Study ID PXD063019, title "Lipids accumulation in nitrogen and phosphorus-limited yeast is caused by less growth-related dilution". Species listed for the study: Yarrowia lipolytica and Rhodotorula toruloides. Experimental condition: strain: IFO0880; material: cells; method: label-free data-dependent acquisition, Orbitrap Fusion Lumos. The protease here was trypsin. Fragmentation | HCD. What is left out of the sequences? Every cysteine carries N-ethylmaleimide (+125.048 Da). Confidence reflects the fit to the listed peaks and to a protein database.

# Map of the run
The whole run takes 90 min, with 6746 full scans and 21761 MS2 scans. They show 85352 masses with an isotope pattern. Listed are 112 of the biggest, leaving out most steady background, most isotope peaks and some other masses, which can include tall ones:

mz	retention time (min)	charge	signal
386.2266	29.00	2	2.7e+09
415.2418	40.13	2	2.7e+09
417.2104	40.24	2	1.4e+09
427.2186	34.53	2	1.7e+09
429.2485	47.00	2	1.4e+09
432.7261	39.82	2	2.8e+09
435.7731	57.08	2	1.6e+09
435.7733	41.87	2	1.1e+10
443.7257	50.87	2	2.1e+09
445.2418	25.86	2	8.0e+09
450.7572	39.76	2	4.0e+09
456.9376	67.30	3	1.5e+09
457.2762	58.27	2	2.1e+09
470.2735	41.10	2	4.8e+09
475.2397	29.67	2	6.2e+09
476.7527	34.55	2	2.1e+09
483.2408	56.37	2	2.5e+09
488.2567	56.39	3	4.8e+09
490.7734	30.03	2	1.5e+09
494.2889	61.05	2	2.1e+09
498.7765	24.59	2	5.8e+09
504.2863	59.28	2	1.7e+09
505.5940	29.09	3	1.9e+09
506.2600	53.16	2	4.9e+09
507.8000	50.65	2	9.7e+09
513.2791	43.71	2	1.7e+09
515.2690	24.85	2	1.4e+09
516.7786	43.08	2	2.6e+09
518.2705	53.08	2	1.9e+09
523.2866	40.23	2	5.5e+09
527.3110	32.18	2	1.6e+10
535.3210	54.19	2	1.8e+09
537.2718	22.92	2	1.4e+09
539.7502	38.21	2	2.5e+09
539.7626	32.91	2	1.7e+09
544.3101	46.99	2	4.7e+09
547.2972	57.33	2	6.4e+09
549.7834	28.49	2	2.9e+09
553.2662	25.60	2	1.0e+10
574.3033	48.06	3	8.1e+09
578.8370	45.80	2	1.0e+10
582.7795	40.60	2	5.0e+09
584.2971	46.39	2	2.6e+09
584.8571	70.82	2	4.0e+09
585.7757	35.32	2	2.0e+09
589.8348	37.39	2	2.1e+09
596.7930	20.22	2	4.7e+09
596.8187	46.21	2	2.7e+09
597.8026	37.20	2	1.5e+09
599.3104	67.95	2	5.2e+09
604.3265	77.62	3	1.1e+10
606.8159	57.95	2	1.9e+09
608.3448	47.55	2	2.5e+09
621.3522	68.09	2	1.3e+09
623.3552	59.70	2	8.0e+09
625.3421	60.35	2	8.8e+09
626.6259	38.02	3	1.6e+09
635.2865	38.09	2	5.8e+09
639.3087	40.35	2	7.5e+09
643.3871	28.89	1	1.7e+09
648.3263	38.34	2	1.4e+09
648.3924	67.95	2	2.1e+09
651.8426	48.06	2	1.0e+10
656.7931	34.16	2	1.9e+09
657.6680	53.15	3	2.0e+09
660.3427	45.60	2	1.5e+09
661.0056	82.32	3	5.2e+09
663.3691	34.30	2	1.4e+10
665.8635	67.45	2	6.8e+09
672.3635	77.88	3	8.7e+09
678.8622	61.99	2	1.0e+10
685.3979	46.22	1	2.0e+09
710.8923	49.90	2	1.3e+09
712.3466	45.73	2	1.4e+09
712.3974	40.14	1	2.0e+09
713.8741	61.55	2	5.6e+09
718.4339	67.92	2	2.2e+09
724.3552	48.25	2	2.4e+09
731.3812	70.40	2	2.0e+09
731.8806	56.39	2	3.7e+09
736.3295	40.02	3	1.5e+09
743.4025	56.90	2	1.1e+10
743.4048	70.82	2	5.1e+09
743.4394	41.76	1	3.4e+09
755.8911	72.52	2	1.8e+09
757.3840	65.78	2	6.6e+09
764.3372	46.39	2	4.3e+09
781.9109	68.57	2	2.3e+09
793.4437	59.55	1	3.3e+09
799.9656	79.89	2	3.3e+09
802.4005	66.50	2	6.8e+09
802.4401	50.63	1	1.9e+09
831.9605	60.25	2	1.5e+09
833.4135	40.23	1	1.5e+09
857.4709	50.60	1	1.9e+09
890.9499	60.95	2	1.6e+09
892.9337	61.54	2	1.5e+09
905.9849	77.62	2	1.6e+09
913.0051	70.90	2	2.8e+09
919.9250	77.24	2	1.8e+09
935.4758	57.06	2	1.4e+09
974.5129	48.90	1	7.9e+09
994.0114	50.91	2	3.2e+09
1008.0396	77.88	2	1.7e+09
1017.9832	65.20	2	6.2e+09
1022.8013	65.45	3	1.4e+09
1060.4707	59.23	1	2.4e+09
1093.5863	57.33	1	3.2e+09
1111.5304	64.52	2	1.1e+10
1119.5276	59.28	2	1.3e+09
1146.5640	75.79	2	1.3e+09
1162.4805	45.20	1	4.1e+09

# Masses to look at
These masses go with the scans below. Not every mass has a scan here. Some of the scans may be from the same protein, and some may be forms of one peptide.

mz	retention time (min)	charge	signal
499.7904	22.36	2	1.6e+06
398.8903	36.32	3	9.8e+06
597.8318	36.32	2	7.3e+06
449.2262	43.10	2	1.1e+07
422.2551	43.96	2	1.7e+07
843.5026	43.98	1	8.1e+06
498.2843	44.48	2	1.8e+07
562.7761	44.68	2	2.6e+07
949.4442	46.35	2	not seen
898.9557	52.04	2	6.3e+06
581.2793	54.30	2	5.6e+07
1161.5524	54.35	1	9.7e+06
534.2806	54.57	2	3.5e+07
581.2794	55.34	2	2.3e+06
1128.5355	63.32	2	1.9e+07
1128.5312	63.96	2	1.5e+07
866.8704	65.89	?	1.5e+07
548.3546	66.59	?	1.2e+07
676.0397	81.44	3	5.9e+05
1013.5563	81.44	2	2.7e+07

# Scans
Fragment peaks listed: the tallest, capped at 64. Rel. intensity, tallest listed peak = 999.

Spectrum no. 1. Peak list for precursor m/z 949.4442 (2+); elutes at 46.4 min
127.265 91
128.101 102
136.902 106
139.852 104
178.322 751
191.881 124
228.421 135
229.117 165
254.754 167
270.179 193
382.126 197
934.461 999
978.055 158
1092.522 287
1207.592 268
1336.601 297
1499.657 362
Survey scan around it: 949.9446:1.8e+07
Leading candidate: GLVEYEDGTPATTSQMAK, high
From: quinol--cytochrome-c reductase (RHTO0S_01e16226g, A0A061AGC8)
Ion assignments:
229.117 → int. VE
270.179 → b3
934.461 → y9
1092.522 → y11
1336.601 → y13
1499.657 → y14

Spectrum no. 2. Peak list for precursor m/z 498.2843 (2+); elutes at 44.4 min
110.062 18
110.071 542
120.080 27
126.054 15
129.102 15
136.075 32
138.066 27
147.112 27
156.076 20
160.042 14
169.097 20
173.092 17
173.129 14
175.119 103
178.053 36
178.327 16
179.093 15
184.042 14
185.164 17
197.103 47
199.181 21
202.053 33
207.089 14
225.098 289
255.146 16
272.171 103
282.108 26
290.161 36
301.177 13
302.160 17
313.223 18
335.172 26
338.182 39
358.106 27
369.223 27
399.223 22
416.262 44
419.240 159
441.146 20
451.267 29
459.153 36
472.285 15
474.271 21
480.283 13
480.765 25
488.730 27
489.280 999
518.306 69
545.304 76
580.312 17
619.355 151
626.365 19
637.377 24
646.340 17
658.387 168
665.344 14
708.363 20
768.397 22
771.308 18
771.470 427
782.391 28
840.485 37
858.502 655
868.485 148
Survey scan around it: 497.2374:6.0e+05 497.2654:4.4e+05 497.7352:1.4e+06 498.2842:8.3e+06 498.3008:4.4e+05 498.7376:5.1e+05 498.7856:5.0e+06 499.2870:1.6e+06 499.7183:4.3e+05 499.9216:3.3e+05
Leading candidate: HSLLEQLR, very high
From: Mesa protein (FGENESH: predicted gene_2.238, A0A0K3C8L6)
Ion assignments:
110.071 → immonium H
175.119 → y1
197.103 → a2
207.089 → b2-H2O
225.098 → b2
338.182 → b3
416.262 → y3
451.267 → b4
489.280 → prec-H2O^2+
545.304 → y4
580.312 → b5
658.387 → y5
708.363 → b6
771.470 → y6
840.485 → y7-H2O
858.502 → y7

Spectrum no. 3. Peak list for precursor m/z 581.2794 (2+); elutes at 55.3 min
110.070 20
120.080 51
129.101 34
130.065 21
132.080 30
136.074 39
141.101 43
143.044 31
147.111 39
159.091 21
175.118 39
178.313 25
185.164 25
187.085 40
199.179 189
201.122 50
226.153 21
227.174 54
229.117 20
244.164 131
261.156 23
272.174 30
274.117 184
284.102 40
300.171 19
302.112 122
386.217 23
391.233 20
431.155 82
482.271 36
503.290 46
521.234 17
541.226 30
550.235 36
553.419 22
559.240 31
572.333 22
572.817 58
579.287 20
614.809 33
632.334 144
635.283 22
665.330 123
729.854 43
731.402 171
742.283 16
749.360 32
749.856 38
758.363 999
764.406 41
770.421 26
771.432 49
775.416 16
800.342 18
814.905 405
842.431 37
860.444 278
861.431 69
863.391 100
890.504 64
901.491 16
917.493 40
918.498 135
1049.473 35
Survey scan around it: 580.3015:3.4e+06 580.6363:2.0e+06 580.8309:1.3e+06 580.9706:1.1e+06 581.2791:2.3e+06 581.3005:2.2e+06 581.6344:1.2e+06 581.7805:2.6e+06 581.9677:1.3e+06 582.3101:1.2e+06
Leading candidate: DWEVENTLR, very high
From: Ubiquitin carboxyl-terminal hydrolase (RHTO0S_10e05996g, A0A061B5S5)
Ion assignments:
159.091 → immonium W
175.118 → y1
274.117 → a2
284.102 → b2-H2O
302.112 → b2
431.155 → b3
503.290 → y4
632.334 → y5
731.402 → y6
842.431 → y7-H2O
860.444 → y7

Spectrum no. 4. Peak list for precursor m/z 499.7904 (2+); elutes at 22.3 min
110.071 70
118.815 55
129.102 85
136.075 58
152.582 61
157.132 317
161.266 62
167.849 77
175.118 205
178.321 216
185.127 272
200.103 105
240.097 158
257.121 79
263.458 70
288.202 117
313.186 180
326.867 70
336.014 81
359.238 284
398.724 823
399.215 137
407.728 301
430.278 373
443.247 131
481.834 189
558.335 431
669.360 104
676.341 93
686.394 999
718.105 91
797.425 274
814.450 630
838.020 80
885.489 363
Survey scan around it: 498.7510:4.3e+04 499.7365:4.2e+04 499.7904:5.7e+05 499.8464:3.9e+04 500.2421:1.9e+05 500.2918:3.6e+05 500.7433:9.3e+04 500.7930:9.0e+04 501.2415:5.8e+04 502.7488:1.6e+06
Leading candidate: LAQQQAALR, very high
From: Enhancer of polycomb-like protein (FGENESH: predicted gene_8.411, A0A0K3CJJ0)
Ion assignments:
157.132 → a2
175.118 → y1
185.127 → b2
200.103 → int. AQ
257.121 → int. QQ
288.202 → y2
313.186 → b3
359.238 → y3
399.215 → y7-NH3^2+
407.728 → y7^2+
430.278 → y4
443.247 → y8^2+
558.335 → y5
669.360 → y6-NH3
686.394 → y6
797.425 → y7-NH3
814.450 → y7
885.489 → y8

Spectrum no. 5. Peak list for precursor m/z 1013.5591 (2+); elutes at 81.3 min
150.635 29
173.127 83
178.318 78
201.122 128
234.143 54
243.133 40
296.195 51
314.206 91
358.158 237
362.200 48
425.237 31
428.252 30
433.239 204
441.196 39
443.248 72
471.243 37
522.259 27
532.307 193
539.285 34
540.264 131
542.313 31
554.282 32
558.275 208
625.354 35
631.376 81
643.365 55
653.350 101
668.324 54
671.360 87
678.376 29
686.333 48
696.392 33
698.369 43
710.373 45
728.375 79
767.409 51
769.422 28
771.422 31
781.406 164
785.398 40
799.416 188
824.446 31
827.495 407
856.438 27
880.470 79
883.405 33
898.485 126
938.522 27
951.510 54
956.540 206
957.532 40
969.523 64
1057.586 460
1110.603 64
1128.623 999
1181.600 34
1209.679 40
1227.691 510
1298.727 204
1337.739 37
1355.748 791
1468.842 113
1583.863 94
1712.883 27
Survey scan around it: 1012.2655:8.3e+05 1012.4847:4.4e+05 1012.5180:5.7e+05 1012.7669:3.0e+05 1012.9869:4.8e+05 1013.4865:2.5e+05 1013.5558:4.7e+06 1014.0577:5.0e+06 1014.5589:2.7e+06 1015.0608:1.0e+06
Leading candidate: TVLEDIGAVATEPVVVAQSK, very high
From: Pre-rRNA-processing protein RIX1 (FGENESH: predicted gene_8.306, A0A0K3CJB4)
Ion assignments:
173.127 → a2
201.122 → b2
234.143 → y2
243.133 → int. LE
296.195 → b3-H2O
314.206 → b3
358.158 → int. LED
362.200 → y3
425.237 → b4-H2O
433.239 → y4
443.248 → b4
471.243 → int. LEDI
532.307 → y5
540.264 → b5-H2O
558.275 → b5
631.376 → y6
643.365 → a6
653.350 → b6-H2O
671.360 → b6
678.376 → y14^2+
710.373 → b7-H2O
728.375 → b7
771.422 → a8
781.406 → b8-H2O
799.416 → b8
827.495 → y8
880.470 → b9-H2O
898.485 → b9
938.522 → y9-H2O
951.510 → b10-H2O
956.540 → y9
969.523 → b10
1057.586 → y10
1110.603 → y11-H2O
1128.623 → y11
1181.600 → b12-H2O
1209.679 → y12-H2O
1227.691 → y12
1298.727 → y13
1337.739 → y14-H2O
1355.748 → y14
1468.842 → y15
1583.863 → y16

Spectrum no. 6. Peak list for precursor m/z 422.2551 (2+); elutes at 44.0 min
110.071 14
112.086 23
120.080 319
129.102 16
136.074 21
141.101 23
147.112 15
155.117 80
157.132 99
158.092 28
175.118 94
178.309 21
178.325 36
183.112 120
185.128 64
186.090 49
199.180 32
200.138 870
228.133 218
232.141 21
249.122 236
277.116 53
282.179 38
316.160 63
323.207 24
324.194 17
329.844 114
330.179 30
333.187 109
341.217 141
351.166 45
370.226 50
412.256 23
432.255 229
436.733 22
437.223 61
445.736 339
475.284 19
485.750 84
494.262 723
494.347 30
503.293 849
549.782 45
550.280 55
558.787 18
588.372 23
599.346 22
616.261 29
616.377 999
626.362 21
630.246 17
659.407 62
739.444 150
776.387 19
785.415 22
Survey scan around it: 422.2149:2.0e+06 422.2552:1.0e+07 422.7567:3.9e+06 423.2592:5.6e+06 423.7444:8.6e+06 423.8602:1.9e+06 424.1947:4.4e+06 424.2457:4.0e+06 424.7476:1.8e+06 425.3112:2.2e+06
Leading candidate: NLLAVTGR, very high
From: Ubiquitin carboxyl-terminal hydrolase (RHTO0S_10e05996g, A0A061B5S5)
Ion assignments:
112.086 → immonium R-NH3
157.132 → int. LA-CO
158.092 → y1-NH3
175.118 → y1
185.128 → int. LA
200.138 → a2
228.133 → b2
232.141 → y2
316.160 → y3-NH3
323.207 → b3-H2O
324.194 → b3-NH3
333.187 → y3
341.217 → b3
412.256 → b4
432.255 → y4
503.293 → y5
599.346 → y6-NH3
616.377 → y6

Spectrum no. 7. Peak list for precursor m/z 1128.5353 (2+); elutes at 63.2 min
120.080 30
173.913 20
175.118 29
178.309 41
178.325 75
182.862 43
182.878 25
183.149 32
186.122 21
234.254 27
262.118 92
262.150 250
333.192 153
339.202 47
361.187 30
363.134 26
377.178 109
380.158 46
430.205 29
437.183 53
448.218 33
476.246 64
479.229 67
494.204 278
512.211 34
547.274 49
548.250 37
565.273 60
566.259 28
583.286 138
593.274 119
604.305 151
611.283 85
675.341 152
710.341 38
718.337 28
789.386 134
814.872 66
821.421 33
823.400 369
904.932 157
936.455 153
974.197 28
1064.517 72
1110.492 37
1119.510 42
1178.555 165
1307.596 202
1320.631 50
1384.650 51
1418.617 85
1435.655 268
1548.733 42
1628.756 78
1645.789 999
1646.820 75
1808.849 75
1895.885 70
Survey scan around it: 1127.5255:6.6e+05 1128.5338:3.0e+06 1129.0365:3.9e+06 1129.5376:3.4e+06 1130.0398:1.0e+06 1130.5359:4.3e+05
Leading candidate: FGGVSYPIQENQFNAGAVDSR, very high
From: Aspartic peptidase domain-containing protein (FGENESH: predicted gene_2.487, A0A0K3C9X8)
Ion assignments:
120.080 → immonium F
175.118 → y1
262.118 → b3
262.150 → y2
333.192 → a4
339.202 → int. PIQ
361.187 → b4
377.178 → y3
430.205 → b5-H2O
448.218 → b5
476.246 → y4
583.286 → a6
593.274 → b6-H2O
604.305 → y6
611.283 → b6
675.341 → y7
718.337 → y13^2+
789.386 → y8
821.421 → b8
823.400 → y15^2+
904.932 → y16^2+
936.455 → y9
1064.517 → y10
1178.555 → y11
1307.596 → y12
1320.631 → b12
1418.617 → y13-NH3
1435.655 → y13
1548.733 → y14
1628.756 → y15-NH3
1645.789 → y15
1808.849 → y16
1895.885 → y17

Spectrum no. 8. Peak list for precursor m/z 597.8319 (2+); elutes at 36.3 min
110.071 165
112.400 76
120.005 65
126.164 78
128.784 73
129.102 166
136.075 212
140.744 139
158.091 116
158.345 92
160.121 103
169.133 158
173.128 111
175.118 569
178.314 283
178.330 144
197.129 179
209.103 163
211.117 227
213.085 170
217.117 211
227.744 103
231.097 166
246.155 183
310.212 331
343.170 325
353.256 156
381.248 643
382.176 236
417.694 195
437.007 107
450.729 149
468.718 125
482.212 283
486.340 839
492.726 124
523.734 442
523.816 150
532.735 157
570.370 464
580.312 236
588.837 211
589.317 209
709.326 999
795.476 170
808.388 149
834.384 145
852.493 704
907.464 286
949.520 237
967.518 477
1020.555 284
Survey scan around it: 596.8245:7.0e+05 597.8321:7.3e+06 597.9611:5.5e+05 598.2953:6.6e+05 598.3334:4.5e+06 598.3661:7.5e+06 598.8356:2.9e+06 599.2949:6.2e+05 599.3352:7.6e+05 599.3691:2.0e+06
Leading candidate: ARDGPPDVVLR, very high
From: SET and MYND domain containing protein (AAT19DRAFT_9643, A0A2T0A2R3)
Ion assignments:
158.091 → y1-NH3
175.118 → y1
211.117 → b2-NH3
213.085 → int. PD
343.170 → b3
382.176 → b4-H2O
486.340 → y4
588.837 → prec-H2O^2+
589.317 → prec-NH3^2+
709.326 → b7
795.476 → y7
808.388 → b8
852.493 → y8
907.464 → b9
949.520 → y9-H2O
967.518 → y9
1020.555 → b10

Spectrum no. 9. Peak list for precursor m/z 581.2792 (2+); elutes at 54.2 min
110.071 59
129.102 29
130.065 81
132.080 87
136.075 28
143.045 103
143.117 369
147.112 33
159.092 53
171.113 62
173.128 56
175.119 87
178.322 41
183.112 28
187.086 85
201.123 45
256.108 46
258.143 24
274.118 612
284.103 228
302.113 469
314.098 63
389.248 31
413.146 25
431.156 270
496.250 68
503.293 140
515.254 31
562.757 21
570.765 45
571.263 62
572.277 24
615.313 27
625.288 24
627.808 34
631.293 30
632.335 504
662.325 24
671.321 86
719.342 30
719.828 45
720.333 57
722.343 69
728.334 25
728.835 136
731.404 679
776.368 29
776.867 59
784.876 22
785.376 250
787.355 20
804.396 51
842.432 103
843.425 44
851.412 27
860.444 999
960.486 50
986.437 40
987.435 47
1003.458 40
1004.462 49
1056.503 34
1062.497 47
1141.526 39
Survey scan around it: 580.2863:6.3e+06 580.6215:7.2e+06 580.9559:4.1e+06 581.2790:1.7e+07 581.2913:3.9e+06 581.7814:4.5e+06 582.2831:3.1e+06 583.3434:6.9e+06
Same precursor as scan 3. Shared peaks include that scan's b2, b3, y1, y4, y5, y6 and y7.
Leading candidate: DWEVENTLR, very high
From: Ubiquitin carboxyl-terminal hydrolase (RHTO0S_10e05996g, A0A061B5S5)
Ion assignments:
159.092 → immonium W
175.119 → y1
274.118 → a2
284.103 → b2-H2O
302.113 → b2
389.248 → y3
413.146 → b3-H2O
431.156 → b3
503.293 → y4
515.254 → y8-NH3^2+
572.277 → prec-H2O^2+
615.313 → y5-NH3
632.335 → y5
731.404 → y6
842.432 → y7-H2O
843.425 → y7-NH3
860.444 → y7
987.435 → b8

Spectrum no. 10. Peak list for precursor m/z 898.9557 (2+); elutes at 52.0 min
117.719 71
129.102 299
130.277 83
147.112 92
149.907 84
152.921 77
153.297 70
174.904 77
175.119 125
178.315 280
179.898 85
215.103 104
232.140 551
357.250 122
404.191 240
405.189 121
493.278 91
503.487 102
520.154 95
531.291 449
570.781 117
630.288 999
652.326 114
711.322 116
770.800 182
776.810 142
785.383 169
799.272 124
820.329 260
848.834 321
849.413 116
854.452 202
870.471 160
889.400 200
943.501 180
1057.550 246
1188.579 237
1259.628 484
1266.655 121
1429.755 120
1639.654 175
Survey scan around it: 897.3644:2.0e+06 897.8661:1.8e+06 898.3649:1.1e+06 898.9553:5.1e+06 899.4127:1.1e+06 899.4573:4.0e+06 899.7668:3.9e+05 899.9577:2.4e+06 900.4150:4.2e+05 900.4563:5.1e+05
Leading candidate: VGPNGLAMNGANGLPATSR, high
From: Enhancer of polycomb-like protein (FGENESH: predicted gene_8.411, A0A0K3CJJ0)
Ion assignments:
129.102 → a2
175.119 → y1
531.291 → y5
849.413 → y18^2+
943.501 → y10
1057.550 → y11
1188.579 → y12
1259.628 → y13
1266.655 → b14
1429.755 → y15

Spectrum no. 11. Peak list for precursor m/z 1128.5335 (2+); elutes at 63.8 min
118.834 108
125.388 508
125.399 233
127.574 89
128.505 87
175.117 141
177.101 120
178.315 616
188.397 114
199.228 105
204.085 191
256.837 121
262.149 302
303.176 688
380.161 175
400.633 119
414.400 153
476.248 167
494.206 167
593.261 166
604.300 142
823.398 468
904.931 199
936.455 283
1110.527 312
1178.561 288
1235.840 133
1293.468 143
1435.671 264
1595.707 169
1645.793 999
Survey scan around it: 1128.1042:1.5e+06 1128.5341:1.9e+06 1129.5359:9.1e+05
The same precursor as scan 7. Shared peaks include that scan's y4, y6, y9, y11, y13, y15, y15^2+ and y16^2+.
Leading candidate: FGGVSYPIQENQFNAGAVDSR, high
From: Aspartic peptidase domain-containing protein (FGENESH: predicted gene_2.487, A0A0K3C9X8)
Ion assignments:
175.117 → y1
177.101 → a2
262.149 → y2
476.248 → y4
593.261 → b6-H2O
604.300 → y6
823.398 → y15^2+
904.931 → y16^2+
936.455 → y9
1178.561 → y11
1435.671 → y13
1645.793 → y15

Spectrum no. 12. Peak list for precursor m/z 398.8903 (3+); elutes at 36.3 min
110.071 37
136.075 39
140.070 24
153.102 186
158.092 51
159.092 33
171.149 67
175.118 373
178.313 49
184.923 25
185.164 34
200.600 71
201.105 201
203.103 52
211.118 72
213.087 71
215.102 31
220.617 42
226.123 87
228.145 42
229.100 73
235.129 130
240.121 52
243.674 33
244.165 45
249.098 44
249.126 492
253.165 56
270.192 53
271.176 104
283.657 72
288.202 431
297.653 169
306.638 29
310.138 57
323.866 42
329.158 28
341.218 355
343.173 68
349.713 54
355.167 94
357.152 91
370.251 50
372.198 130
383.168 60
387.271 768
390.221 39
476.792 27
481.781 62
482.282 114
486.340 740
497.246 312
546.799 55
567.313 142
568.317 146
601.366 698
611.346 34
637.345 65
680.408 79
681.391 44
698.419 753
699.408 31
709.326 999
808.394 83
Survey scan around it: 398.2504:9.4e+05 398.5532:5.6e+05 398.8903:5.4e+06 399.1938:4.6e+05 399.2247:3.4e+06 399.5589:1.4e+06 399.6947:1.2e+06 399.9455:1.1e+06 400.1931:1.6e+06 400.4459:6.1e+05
Same neutral mass as scan 8, at another charge and at about the same time. Shared peaks include that scan's b3, b7, b8, y1 and y4.
Leading candidate: ARDGPPDVVLR, very high
From: SET and MYND domain containing protein (AAT19DRAFT_9643, A0A2T0A2R3)
Ion assignments:
158.092 → y1-NH3
175.118 → y1
200.600 → b4^2+
211.118 → b2-NH3
213.087 → int. PD
215.102 → int. DV
228.145 → b2
240.121 → b5-H2O^2+
243.674 → y4^2+
249.126 → b5^2+
270.192 → y2-H2O
271.176 → y2-NH3
288.202 → y2
297.653 → b6^2+
310.138 → int. PPD
329.158 → int. RDG
343.173 → b3
349.713 → y6^2+
355.167 → b7^2+
383.168 → b4-NH3
387.271 → y3
486.340 → y4
497.246 → b5
601.366 → y5
680.408 → y6-H2O
681.391 → y6-NH3
698.419 → y6
709.326 → b7
808.394 → b8

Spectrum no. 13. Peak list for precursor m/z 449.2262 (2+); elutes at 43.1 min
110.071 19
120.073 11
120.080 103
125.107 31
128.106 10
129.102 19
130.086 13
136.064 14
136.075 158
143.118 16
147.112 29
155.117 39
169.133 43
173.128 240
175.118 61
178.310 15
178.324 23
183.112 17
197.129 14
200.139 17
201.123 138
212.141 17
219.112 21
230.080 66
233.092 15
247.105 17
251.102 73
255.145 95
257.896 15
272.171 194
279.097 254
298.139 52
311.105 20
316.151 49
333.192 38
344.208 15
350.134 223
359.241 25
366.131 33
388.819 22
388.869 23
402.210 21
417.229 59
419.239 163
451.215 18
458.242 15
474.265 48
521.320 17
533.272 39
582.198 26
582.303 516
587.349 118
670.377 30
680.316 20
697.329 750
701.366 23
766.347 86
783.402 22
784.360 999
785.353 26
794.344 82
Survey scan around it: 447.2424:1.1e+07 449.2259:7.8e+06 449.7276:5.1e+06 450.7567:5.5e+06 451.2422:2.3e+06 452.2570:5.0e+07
Leading candidate: LSDYFPR, very high
From: quinol--cytochrome-c reductase (RHTO0S_01e16226g, A0A061AGC8)
Ion assignments:
120.080 → immonium F
136.075 → immonium Y
173.128 → a2
175.118 → y1
183.112 → b2-H2O
201.123 → b2
251.102 → int. DY-CO
255.145 → y2-NH3
272.171 → y2
279.097 → int. DY
298.139 → b3-H2O
316.151 → b3
366.131 → int. SDY
402.210 → y3-NH3
419.239 → y3
582.303 → y4
697.329 → y5
766.347 → y6-H2O
784.360 → y6

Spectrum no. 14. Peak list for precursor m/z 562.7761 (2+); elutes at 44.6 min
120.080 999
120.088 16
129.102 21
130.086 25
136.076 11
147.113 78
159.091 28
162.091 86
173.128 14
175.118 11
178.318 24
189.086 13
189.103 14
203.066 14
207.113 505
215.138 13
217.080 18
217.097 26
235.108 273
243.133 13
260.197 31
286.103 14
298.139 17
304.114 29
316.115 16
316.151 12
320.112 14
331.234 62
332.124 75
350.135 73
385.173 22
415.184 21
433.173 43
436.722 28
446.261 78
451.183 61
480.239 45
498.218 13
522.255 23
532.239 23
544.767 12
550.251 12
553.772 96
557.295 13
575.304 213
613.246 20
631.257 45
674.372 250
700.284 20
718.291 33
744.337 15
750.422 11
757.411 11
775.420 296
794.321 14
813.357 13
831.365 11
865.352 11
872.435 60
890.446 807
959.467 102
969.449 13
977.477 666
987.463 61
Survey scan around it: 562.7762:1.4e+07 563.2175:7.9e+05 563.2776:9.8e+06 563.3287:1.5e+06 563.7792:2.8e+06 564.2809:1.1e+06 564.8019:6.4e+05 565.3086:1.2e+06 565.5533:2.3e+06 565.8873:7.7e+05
Leading candidate: FSDTVEDAIK, very high
From: Enhancer of polycomb-like protein (FGENESH: predicted gene_8.411, A0A0K3CJJ0)
Ion assignments:
120.080 → immonium F
129.102 → y1-H2O
130.086 → y1-NH3
147.113 → y1
203.066 → int. SD
207.113 → a2
217.097 → b2-H2O
235.108 → b2
260.197 → y2
286.103 → int. SDT-H2O
298.139 → int. DTV-H2O
304.114 → int. SDT
316.115 → int. EDA
316.151 → int. DTV
331.234 → y3
332.124 → b3-H2O
350.135 → b3
415.184 → int. VEDA
433.173 → b4-H2O
436.722 → y8-H2O^2+
446.261 → y4
451.183 → b4
480.239 → y9-H2O^2+
522.255 → a5
532.239 → b5-H2O
550.251 → b5
553.772 → prec-H2O^2+
557.295 → y5-H2O
575.304 → y5
674.372 → y6
757.411 → y7-H2O
775.420 → y7
794.321 → b7
865.352 → b8
872.435 → y8-H2O
890.446 → y8
959.467 → y9-H2O
977.477 → y9

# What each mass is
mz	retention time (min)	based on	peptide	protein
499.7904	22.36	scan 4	LAQQQAALR	Enhancer of polycomb-like protein (A0A0K3CJJ0)
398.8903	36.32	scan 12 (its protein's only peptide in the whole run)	ARDGPPDVVLR	SET and MYND domain containing protein (A0A2T0A2R3) (rests on one peptide)
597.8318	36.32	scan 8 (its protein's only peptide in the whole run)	ARDGPPDVVLR	SET and MYND domain containing protein (A0A2T0A2R3) (rests on one peptide)
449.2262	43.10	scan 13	LSDYFPR	quinol--cytochrome-c reductase (A0A061AGC8)
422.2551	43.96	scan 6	NLLAVTGR	Ubiquitin carboxyl-terminal hydrolase (A0A061B5S5)
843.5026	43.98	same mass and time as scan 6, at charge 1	NLLAVTGR	Ubiquitin carboxyl-terminal hydrolase (A0A061B5S5)
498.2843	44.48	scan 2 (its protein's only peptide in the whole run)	HSLLEQLR	Mesa protein (A0A0K3C8L6) (rests on one peptide)
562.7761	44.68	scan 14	FSDTVEDAIK	Enhancer of polycomb-like protein (A0A0K3CJJ0)
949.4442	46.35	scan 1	GLVEYEDGTPATTSQMAK	quinol--cytochrome-c reductase (A0A061AGC8)
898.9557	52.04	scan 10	VGPNGLAMNGANGLPATSR	Enhancer of polycomb-like protein (A0A0K3CJJ0)
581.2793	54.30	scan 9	DWEVENTLR	Ubiquitin carboxyl-terminal hydrolase (A0A061B5S5)
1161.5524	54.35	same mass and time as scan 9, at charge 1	DWEVENTLR	Ubiquitin carboxyl-terminal hydrolase (A0A061B5S5)
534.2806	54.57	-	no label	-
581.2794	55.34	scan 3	DWEVENTLR	Ubiquitin carboxyl-terminal hydrolase (A0A061B5S5)
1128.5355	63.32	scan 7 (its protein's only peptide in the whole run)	FGGVSYPIQENQFNAGAVDSR	Aspartic peptidase domain-containing protein (A0A0K3C9X8) (rests on one peptide)
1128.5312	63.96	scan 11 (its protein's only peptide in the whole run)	FGGVSYPIQENQFNAGAVDSR	Aspartic peptidase domain-containing protein (A0A0K3C9X8) (rests on one peptide)
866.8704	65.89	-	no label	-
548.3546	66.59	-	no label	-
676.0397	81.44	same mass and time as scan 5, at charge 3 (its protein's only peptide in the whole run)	TVLEDIGAVATEPVVVAQSK	Pre-rRNA-processing protein RIX1 (A0A0K3CJB4) (rests on one peptide)
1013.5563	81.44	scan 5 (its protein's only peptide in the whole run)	TVLEDIGAVATEPVVVAQSK	Pre-rRNA-processing protein RIX1 (A0A0K3CJB4) (rests on one peptide)

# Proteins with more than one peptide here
- Scans 1 and 13: 2 peptides of quinol--cytochrome-c reductase (RHTO0S_01e16226g, A0A061AGC8). These scans cover residues 160-166 and 240-257 of its 315 residues.
- Scans 3, 6 and 9: 2 peptides of Ubiquitin carboxyl-terminal hydrolase (RHTO0S_10e05996g, A0A061B5S5). These scans cover residues 222-229 and 270-278 of its 328 residues.
- Scans 4, 10 and 14: 3 peptides of Enhancer of polycomb-like protein (FGENESH: predicted gene_8.411, A0A0K3CJJ0). These scans cover residues 122-131, 693-701 and 783-801 of its 949 residues.